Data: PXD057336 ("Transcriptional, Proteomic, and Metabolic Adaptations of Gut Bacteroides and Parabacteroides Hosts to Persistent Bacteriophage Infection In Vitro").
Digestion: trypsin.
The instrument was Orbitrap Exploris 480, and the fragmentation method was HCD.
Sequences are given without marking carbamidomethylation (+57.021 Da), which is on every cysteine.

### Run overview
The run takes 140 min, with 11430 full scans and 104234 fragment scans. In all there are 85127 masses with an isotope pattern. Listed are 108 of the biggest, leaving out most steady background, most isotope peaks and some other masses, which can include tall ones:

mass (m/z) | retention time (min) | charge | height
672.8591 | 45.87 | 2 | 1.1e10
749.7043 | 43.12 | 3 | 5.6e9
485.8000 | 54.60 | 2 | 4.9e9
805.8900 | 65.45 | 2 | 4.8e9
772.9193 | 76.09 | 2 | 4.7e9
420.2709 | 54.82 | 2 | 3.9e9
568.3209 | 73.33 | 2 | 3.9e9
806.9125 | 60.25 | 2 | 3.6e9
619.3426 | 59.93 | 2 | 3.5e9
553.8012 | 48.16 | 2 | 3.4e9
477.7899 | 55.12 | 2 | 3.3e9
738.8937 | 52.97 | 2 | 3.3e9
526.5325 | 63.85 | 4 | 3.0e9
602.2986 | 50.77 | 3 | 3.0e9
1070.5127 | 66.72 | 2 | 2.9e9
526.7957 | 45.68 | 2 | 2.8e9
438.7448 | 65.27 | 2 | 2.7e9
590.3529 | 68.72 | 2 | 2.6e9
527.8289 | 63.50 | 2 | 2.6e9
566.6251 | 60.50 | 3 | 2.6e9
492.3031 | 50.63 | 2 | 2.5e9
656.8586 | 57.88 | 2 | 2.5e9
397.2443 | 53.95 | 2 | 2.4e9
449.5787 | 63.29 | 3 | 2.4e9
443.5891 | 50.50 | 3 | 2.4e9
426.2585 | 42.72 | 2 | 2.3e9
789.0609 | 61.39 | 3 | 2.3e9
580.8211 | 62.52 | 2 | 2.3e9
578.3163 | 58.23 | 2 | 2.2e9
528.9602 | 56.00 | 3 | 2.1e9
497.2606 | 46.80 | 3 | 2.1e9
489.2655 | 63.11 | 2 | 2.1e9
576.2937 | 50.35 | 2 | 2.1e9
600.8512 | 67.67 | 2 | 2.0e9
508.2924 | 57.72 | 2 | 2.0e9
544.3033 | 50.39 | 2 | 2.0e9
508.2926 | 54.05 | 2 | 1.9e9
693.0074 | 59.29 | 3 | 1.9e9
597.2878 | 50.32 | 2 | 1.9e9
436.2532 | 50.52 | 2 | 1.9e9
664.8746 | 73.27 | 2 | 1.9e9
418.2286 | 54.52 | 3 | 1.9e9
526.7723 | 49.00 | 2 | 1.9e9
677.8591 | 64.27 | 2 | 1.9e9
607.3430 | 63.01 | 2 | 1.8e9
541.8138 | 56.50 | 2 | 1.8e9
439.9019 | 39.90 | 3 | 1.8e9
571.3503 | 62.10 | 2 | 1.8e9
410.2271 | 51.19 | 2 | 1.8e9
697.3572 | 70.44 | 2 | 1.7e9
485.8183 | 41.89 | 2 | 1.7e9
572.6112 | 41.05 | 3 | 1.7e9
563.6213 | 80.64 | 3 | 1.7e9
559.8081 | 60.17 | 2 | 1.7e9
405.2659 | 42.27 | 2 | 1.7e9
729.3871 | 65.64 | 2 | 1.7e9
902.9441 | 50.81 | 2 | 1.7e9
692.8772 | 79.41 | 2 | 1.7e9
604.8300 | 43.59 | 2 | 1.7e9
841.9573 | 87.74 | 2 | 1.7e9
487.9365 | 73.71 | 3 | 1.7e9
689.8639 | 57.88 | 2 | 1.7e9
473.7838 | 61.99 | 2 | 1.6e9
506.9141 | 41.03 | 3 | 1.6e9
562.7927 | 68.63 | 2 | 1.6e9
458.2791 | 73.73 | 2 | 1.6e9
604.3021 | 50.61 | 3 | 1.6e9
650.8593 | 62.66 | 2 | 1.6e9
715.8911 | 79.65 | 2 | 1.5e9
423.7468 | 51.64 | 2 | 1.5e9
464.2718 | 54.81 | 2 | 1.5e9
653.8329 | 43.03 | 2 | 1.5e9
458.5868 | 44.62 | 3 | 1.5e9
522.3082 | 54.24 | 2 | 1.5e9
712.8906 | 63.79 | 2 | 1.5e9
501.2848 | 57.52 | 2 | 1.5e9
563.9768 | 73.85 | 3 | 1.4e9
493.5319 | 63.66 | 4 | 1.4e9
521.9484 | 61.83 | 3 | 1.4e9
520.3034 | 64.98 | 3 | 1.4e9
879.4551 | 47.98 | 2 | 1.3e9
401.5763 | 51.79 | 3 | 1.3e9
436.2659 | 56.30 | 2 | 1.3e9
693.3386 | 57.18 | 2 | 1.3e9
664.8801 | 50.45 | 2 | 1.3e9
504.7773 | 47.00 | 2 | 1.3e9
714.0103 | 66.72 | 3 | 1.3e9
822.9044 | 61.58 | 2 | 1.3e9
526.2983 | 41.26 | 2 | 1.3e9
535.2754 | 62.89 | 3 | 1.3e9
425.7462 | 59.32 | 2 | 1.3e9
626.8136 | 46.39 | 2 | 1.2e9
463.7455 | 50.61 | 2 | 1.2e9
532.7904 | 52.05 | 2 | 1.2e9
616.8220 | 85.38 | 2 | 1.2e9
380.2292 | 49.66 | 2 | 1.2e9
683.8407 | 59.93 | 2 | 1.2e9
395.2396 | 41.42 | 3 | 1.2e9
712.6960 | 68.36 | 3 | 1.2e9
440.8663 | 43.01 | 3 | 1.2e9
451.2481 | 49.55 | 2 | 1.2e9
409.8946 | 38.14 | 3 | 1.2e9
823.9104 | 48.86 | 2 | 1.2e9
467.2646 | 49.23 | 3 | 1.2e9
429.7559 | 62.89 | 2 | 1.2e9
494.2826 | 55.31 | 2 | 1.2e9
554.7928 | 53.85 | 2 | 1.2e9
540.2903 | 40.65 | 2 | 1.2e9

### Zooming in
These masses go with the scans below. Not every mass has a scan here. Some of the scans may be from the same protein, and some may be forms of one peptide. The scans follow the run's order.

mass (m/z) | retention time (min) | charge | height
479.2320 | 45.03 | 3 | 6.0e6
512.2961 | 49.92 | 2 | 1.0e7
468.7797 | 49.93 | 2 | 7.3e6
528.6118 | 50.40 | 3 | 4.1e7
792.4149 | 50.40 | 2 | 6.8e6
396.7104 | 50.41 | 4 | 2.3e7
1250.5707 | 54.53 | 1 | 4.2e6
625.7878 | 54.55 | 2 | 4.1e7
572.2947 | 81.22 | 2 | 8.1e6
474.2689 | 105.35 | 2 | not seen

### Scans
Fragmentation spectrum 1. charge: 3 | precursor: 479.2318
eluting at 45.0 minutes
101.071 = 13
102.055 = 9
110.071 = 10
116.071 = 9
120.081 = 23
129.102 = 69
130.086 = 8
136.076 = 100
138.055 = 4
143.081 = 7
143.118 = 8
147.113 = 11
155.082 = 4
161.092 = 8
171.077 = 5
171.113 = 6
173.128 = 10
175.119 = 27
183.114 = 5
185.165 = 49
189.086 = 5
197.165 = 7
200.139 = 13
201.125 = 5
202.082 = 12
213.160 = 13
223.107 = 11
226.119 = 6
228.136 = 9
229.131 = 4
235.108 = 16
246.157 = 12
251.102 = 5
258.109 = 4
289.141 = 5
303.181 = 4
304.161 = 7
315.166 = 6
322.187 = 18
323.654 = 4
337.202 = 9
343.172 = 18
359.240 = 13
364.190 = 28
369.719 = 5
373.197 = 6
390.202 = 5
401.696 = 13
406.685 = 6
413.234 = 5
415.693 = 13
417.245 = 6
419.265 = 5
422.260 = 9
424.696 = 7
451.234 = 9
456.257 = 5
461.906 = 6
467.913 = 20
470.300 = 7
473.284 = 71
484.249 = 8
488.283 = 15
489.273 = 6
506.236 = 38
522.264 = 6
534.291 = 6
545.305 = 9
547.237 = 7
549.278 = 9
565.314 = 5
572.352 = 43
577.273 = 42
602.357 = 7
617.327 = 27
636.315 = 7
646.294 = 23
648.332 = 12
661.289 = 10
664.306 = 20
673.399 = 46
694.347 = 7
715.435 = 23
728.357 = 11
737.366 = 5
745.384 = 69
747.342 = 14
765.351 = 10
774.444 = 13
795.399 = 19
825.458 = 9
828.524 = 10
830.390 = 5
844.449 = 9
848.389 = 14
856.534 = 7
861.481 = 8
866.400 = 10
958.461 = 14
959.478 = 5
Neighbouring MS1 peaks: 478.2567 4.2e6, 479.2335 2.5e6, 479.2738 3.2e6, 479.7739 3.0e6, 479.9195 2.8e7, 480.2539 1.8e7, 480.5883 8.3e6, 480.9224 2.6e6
ID: YSNLYFNDSKGK
Estimated probability: 99%
From: Putative manganese catalase (ydbD, A0A6N2XF68, Bacteroides intestinalis)
Assigned peaks:
* 147.113 = y1
* 419.265 = y4
* 534.291 = y5
* 648.332 = y6
* 795.399 = y7
* 958.461 = y8
* 251.102 = b2
* 129.102 = y1-H2O
* 130.086 = y1-NH3
* 223.107 = a2
* 120.081 = immonium F
* 136.076 = immonium Y
Likely co-fragmented peptide: RADYASTTVNIAR (3+, m/z 479.92): y1 175.119, y2 246.157, b3 343.172, y3 359.240, y4 473.284, b4 506.236, y5 572.352, b5 577.273, b6 664.306, y6 673.399, b7 765.351, y7 774.444, y8 861.481, b8 866.400

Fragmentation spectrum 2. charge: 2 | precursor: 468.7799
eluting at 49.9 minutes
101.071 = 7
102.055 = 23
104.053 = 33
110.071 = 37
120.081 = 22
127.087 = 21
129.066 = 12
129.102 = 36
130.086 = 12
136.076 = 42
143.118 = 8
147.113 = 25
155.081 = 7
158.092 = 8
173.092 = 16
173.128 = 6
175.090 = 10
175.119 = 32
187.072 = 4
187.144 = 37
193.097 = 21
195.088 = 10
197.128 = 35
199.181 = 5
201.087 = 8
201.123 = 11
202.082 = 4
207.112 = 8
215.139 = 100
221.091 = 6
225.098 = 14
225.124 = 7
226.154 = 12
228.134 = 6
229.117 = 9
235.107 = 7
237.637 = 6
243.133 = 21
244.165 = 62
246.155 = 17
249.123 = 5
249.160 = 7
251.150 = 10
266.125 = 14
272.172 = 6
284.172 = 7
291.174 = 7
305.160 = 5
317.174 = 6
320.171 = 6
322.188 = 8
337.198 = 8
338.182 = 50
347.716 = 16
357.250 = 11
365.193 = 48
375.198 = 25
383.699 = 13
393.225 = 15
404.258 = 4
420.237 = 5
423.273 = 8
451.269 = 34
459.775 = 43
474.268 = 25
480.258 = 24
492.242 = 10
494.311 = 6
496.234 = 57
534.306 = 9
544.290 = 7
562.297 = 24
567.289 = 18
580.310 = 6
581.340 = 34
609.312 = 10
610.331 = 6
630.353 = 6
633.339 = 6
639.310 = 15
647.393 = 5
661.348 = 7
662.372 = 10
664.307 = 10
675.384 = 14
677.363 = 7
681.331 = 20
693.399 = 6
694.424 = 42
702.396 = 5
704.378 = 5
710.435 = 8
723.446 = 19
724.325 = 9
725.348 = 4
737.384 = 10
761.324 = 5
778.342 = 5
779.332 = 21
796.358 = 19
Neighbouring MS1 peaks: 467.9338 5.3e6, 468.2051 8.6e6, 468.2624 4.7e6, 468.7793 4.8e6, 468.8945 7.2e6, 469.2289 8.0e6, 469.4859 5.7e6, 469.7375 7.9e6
ID: EILSHIPK
Estimated probability: 99%
From: Putative manganese catalase (ydbD, A0A6N2XF68, Bacteroides intestinalis)
Assigned peaks:
* 147.113 = y1
* 244.165 = y2
* 357.250 = y3
* 494.311 = y4
* 581.340 = y5
* 291.174 = y5^2+
* 694.424 = y6
* 347.716 = y6^2+
* 404.258 = y7^2+
* 243.133 = b2
* 580.310 = b5
* 693.399 = b6
* 129.102 = y1-H2O
* 130.086 = y1-NH3
* 226.154 = y2-H2O
* 225.124 = b2-H2O
* 562.297 = b5-H2O
* 675.384 = b6-H2O
* 102.055 = a1
* 215.139 = a2
* 459.775 = precursor-H2O^2+
* 320.171 = internal-LSH-H2O
* 338.182 = internal-LSH
* 451.269 = internal-ILSH
* 110.071 = immonium H

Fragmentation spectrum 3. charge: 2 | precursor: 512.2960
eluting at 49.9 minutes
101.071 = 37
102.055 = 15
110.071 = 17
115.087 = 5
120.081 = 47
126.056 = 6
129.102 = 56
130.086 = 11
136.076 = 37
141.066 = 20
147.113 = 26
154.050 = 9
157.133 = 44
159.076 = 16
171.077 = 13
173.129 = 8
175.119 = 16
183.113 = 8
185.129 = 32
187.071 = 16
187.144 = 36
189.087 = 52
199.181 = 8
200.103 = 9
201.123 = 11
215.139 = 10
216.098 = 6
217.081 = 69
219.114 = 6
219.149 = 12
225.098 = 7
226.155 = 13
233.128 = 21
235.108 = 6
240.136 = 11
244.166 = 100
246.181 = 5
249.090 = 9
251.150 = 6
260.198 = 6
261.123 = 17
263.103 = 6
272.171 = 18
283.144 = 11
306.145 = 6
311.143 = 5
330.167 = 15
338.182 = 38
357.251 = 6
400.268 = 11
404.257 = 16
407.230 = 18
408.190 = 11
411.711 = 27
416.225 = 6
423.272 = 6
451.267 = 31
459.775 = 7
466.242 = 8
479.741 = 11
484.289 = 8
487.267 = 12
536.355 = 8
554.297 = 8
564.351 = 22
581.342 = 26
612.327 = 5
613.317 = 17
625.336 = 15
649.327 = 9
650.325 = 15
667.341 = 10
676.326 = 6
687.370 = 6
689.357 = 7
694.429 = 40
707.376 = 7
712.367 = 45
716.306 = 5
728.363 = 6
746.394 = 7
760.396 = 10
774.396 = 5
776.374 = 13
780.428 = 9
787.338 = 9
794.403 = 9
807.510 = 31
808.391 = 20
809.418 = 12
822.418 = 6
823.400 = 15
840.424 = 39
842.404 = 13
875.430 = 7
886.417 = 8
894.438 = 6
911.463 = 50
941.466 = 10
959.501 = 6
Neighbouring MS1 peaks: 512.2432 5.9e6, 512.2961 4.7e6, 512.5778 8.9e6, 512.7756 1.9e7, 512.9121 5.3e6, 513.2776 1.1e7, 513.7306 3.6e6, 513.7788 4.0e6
Against scan 2, the neutral mass is about 87.03 Da heavier. The two peak together, so the shorter may have broken off the longer in the ion source. Recurring here: scan 2's y1, y2, y3, y5, y6 and y7^2+. Shifted by that mass: scan 2's b2 to 330.167 (b3 here), b5 to 667.341 (b6 here), b6 to 780.428 (b7 here).
ID: SEILSHIPK
Estimated probability: 99%
From: Putative manganese catalase (ydbD, A0A6N2XF68, Bacteroides intestinalis)
Assigned peaks:
* 147.113 = y1
* 244.166 = y2
* 357.251 = y3
* 581.342 = y5
* 694.429 = y6
* 807.510 = y7
* 404.257 = y7^2+
* 217.081 = b2
* 330.167 = b3
* 667.341 = b6
* 780.428 = b7
* 129.102 = y1-H2O
* 130.086 = y1-NH3
* 226.155 = y2-H2O
* 459.775 = y8-H2O^2+
* 649.327 = b6-H2O
* 189.087 = a2
* 338.182 = internal-LSH
* 451.267 = internal-ILSH
* 102.055 = immonium E
* 110.071 = immonium H

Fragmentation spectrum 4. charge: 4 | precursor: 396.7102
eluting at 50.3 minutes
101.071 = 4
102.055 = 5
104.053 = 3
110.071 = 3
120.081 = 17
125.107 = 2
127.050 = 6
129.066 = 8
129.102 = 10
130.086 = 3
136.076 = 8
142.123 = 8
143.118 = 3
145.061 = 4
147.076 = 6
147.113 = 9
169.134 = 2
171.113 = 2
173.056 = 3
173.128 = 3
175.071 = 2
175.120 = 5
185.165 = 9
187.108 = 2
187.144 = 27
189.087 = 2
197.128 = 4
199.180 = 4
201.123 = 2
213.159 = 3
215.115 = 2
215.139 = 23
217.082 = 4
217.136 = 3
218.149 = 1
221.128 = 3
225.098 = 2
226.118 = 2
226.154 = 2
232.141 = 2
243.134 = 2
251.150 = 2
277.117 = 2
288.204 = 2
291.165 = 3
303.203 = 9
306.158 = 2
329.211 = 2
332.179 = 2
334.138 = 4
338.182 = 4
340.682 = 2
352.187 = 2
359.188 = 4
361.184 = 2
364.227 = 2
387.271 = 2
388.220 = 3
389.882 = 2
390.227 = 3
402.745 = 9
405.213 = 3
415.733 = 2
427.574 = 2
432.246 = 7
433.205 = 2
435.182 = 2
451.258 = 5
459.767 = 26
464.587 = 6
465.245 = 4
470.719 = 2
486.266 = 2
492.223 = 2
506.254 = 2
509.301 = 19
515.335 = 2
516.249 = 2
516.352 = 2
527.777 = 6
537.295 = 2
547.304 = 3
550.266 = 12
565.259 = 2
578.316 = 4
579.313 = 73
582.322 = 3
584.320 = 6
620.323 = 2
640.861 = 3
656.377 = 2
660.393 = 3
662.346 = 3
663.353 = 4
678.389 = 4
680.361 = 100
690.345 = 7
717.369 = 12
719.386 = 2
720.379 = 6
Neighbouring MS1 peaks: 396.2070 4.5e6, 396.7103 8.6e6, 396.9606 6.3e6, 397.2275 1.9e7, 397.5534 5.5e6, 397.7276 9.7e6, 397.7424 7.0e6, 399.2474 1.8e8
ID: SSEILSHIPKGEMR
Estimated probability: 90%
From: Putative manganese catalase (ydbD, A0A6N2XF68, Bacteroides intestinalis)
Assigned peaks:
* 175.120 = y1
* 306.158 = y2
* 492.223 = y4
* 620.323 = y5
* 717.369 = y6
* 359.188 = y6^2+
* 415.733 = y7^2+
* 527.777 = y9^2+
* 352.187 = y9^3+
* 584.320 = y10^2+
* 389.882 = y10^3+
* 640.861 = y11^2+
* 427.574 = y11^3+
* 175.071 = b2
* 147.076 = a2
* 102.055 = immonium E
* 104.053 = immonium M
* 110.071 = immonium H

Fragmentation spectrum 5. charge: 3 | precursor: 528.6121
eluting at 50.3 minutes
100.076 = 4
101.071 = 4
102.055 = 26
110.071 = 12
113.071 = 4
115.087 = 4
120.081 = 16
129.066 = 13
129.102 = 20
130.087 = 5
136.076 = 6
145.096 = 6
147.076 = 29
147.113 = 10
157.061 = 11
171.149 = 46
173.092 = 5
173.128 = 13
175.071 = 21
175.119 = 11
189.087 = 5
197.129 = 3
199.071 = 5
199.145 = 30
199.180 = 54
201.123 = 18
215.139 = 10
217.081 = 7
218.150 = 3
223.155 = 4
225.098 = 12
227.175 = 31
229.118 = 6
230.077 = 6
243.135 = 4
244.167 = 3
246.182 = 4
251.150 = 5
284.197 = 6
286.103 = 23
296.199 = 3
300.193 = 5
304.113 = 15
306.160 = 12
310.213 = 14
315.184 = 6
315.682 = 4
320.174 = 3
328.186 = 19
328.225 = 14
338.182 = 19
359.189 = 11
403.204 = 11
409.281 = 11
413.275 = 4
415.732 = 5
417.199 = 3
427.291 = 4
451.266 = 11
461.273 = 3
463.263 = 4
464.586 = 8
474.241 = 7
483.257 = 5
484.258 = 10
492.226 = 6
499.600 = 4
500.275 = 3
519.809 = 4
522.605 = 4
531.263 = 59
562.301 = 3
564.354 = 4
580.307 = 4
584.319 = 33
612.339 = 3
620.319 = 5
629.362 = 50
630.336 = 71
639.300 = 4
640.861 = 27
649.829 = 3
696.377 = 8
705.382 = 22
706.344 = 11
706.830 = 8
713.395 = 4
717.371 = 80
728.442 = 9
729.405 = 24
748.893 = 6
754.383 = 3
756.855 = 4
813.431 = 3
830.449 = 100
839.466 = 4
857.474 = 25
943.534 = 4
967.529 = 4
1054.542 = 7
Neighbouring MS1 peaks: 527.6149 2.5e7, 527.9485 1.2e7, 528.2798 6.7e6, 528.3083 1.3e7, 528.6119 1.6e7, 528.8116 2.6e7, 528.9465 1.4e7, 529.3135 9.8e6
The same neutral mass as scan 4, in a different charge state and at about the same time. The peaks in common include that scan's y2, y4, y5, y6, y6^2+, y7^2+, y10^2+ and y11^2+.
ID: SSEILSHIPKGEMR
Estimated probability: 99%
From: Putative manganese catalase (ydbD, A0A6N2XF68, Bacteroides intestinalis)
Assigned peaks:
* 175.119 = y1
* 306.160 = y2
* 492.226 = y4
* 620.319 = y5
* 717.371 = y6
* 359.189 = y6^2+
* 830.449 = y7
* 415.732 = y7^2+
* 484.258 = y8^2+
* 1054.542 = y9
* 584.319 = y10^2+
* 640.861 = y11^2+
* 705.382 = y12^2+
* 748.893 = y13^2+
* 499.600 = y13^3+
* 175.071 = b2
* 304.113 = b3
* 417.199 = b4
* 813.431 = y7-NH3
* 696.377 = y12-H2O^2+
* 157.061 = b2-H2O
* 286.103 = b3-H2O
* 147.076 = a2
* 522.605 = precursor-H2O^3+
* 320.174 = internal-LSH-H2O
* 338.182 = internal-LSH
* 451.266 = internal-ILSH
* 102.055 = immonium E
* 110.071 = immonium H
Likely co-fragmented peptide: IITVVGAGGNR (2+, m/z 528.81): b2 227.175, b3 328.225, y4 403.204, b4 427.291, y5 474.241, y6 531.263, y7 630.336, y8 729.405, y10 943.534

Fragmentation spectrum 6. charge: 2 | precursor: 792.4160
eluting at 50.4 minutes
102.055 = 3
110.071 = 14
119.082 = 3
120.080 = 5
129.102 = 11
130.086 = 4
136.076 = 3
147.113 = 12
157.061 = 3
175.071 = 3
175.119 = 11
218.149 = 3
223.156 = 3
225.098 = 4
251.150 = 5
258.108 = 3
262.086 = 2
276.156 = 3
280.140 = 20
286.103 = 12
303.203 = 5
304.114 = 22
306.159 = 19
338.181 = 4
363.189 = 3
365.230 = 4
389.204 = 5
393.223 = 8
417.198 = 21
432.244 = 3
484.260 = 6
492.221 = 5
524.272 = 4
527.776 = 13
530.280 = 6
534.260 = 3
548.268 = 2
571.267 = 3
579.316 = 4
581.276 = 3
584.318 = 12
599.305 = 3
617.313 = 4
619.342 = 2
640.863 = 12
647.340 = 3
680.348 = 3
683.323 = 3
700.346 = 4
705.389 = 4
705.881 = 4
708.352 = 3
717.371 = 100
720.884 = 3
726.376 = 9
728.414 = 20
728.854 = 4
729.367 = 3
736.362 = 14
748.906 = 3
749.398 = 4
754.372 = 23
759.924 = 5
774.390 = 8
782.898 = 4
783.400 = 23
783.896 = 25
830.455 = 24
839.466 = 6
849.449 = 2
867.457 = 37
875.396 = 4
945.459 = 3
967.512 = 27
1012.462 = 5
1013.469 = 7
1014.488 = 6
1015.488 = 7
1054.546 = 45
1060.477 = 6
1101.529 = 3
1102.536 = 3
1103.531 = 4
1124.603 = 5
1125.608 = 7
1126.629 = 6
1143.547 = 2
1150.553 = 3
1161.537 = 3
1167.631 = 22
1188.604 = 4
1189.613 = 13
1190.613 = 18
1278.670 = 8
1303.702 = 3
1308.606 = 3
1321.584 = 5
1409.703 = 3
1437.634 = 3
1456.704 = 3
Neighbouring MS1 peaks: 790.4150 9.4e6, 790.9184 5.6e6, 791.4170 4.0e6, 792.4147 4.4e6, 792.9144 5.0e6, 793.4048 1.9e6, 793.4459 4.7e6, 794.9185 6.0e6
Same neutral mass as scan 5, at another charge and at about the same time. Recurring here: scan 5's y4, y6, y7, y8^2+, y9, y10^2+, y11^2+ and y12^2+.
ID: SSEILSHIPKGEMR
Estimated probability: 99%
From: Putative manganese catalase (ydbD, A0A6N2XF68, Bacteroides intestinalis)
Assigned peaks:
* 175.119 = y1
* 306.159 = y2
* 492.221 = y4
* 717.371 = y6
* 830.455 = y7
* 967.512 = y8
* 484.260 = y8^2+
* 1054.546 = y9
* 527.776 = y9^2+
* 1167.631 = y10
* 584.318 = y10^2+
* 640.863 = y11^2+
* 705.389 = y12^2+
* 175.071 = b2
* 304.114 = b3
* 417.198 = b4
* 530.280 = b5
* 617.313 = b6
* 754.372 = b7
* 867.457 = b8
* 1278.670 = b12
* 1409.703 = b13
* 700.346 = y6-NH3
* 157.061 = b2-H2O
* 286.103 = b3-H2O
* 599.305 = b6-H2O
* 736.362 = b7-H2O
* 849.449 = b8-H2O
* 389.204 = a4
* 726.376 = a7
* 839.466 = a8
* 783.896 = precursor-NH3^2+
* 223.156 = internal-HI-CO
* 225.098 = internal-SH
* 251.150 = internal-HI
* 338.181 = internal-LSH
* 102.055 = immonium E
* 110.071 = immonium H

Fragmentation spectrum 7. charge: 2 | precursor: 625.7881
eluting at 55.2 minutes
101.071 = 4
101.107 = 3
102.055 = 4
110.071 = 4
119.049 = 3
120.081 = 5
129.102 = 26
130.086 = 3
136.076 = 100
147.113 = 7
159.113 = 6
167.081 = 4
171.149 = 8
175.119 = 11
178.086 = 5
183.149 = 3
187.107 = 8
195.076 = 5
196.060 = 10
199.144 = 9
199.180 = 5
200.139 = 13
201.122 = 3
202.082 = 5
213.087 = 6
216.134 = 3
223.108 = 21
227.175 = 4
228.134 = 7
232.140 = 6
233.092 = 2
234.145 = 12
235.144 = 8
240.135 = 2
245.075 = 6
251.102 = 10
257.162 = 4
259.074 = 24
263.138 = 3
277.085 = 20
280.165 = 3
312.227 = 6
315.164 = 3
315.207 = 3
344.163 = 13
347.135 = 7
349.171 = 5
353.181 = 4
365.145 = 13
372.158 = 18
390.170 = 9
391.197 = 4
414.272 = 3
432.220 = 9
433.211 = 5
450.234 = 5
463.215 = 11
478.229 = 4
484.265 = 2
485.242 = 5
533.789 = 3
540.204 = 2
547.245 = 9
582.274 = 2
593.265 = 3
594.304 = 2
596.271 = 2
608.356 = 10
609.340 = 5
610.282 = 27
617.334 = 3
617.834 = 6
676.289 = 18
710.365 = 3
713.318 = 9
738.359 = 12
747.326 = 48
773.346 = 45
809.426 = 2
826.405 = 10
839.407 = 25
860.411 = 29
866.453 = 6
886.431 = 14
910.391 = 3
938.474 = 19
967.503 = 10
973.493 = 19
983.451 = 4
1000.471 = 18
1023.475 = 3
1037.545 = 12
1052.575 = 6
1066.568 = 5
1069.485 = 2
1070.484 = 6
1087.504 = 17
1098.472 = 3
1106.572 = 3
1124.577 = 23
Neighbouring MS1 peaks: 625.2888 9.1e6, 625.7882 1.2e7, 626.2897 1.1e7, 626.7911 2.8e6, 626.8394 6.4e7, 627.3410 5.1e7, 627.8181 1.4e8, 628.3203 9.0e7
Relative to scan 1, this peptide measures about 185.11 Da lighter. Shared peaks include that scan's b2 and y1. Moved by the same mass: that scan's y5 to 349.171 (y3 here), y6 to 463.215 (y4 here), y7 to 610.282 (y5 here), y8 to 773.346 (y6 here).
ID: YSNLYFNDSK
Estimated probability: 99%
From: Putative manganese catalase (ydbD, A0A6N2XF68, Bacteroides intestinalis)
Assigned peaks:
* 147.113 = y1
* 234.145 = y2
* 349.171 = y3
* 463.215 = y4
* 610.282 = y5
* 773.346 = y6
* 886.431 = y7
* 1000.471 = y8
* 1087.504 = y9
* 251.102 = b2
* 365.145 = b3
* 478.229 = b4
* 129.102 = y1-H2O
* 130.086 = y1-NH3
* 216.134 = y2-H2O
* 983.451 = y8-NH3
* 1069.485 = y9-H2O
* 1070.484 = y9-NH3
* 233.092 = b2-H2O
* 347.135 = b3-H2O
* 223.108 = a2
* 450.234 = a4
* 315.164 = internal-SNL
* 391.197 = internal-NLY
* 101.107 = immonium K
* 120.081 = immonium F
* 136.076 = immonium Y
Likely co-fragmented peptide: EM(+15.99)ILAEDAEGR (2+, m/z 625.29): y1 175.119, y2 232.140, b2 277.085, b3 390.170, y4 432.220, y5 547.245, y6 676.289, y7 747.326, y8 860.411, y9 973.493

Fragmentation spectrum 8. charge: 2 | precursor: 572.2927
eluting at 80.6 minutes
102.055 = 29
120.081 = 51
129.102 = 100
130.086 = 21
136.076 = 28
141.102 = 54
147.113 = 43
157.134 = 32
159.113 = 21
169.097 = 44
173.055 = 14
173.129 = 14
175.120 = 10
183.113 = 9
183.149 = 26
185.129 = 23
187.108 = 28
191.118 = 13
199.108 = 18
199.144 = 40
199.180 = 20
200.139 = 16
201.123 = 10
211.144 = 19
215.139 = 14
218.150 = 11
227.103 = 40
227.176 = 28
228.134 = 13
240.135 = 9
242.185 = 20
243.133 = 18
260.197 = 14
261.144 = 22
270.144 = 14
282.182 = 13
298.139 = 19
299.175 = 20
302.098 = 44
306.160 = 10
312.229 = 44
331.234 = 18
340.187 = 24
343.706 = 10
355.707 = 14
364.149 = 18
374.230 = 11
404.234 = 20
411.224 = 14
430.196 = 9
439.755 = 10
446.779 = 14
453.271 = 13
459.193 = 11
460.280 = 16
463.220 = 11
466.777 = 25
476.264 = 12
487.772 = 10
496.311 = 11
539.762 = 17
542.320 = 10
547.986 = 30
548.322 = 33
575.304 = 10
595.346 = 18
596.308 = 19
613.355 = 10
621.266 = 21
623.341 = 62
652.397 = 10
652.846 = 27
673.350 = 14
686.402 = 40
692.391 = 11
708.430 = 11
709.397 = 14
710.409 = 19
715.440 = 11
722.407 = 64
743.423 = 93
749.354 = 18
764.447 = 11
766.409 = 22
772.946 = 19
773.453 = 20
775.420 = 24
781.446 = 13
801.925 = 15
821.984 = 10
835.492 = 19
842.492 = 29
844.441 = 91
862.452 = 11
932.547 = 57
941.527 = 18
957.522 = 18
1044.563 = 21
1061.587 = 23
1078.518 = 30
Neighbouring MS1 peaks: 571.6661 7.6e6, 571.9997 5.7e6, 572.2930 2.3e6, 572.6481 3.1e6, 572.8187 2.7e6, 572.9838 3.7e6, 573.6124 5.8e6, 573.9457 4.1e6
ID: DGEVGPIMLGR
Estimated probability: 90%
From: Urocanate hydratase (hutU, A0A7L5EGG1, Parabacteroides distasonis)
Assigned peaks:
* 175.120 = y1
* 476.264 = y4
* 686.402 = y6
* 343.706 = y6^2+
* 743.423 = y7
* 842.492 = y8
* 173.055 = b2
* 302.098 = b3
* 102.055 = immonium E
Likely co-fragmented peptide: APELLKEPLVYEAIK (3+, m/z 571.67): y1 147.113, b2 169.097, y2 260.197, b3 298.139, y3 331.234, b4 411.224, y4 460.280, y5 623.341, y6 722.407, b7 781.446, y7 835.492, y8 932.547, y9 1061.587

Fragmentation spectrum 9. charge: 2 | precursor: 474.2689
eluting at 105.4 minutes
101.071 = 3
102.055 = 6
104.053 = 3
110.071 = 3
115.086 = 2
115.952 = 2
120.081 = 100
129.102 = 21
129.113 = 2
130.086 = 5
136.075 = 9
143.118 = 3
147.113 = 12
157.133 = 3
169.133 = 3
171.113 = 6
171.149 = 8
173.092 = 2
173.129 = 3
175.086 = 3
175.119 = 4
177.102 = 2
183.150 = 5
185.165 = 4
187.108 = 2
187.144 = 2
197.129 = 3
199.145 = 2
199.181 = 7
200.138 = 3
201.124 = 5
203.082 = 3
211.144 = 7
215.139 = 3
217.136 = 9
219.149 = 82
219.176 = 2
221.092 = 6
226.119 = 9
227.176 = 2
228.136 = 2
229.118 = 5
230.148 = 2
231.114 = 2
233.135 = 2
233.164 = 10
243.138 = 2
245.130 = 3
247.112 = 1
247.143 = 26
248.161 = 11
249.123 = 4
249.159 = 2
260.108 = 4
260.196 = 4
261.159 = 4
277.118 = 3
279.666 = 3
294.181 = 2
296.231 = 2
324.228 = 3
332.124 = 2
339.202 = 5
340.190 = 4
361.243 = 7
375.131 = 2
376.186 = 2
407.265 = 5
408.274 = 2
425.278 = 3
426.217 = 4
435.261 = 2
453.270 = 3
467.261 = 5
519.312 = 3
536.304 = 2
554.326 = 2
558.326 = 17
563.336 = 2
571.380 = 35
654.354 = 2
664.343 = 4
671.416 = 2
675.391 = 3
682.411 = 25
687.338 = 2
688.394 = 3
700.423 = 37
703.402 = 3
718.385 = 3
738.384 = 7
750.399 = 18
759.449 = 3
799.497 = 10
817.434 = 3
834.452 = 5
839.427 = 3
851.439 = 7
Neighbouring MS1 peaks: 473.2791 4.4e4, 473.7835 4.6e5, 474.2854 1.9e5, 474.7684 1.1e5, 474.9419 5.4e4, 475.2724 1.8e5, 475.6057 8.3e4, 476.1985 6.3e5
ID: not identified
A peptide near this m/z would explain some peaks: FVEPLITK (2+, m/z 473.78): y1 147.113, b2 247.143, y2 248.161, y3 361.243, b3 376.186, y5 571.380, y6 700.423, y7 799.497

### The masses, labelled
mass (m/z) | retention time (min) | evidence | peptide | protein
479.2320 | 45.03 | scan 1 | YSNLYFNDSKGK | ydbD
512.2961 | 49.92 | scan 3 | SEILSHIPK | ydbD
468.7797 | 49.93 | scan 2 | EILSHIPK | ydbD
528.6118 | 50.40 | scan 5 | SSEILSHIPKGEMR | ydbD
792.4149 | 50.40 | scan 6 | SSEILSHIPKGEMR | ydbD
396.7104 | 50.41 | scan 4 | SSEILSHIPKGEMR | ydbD
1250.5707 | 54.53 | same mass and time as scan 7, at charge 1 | YSNLYFNDSK | ydbD
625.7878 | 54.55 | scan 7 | YSNLYFNDSK | ydbD
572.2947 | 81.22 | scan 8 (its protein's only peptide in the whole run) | DGEVGPIMLGR | hutU (rests on one peptide)
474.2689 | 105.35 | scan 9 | not assigned | -

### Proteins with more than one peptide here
- Scans 1, 2, 3, 4, 5, 6 and 7: 5 peptides of Putative manganese catalase (ydbD, A0A6N2XF68, Bacteroides intestinalis). These scans cover residues 220-231 and 292-305 of its 317 residues.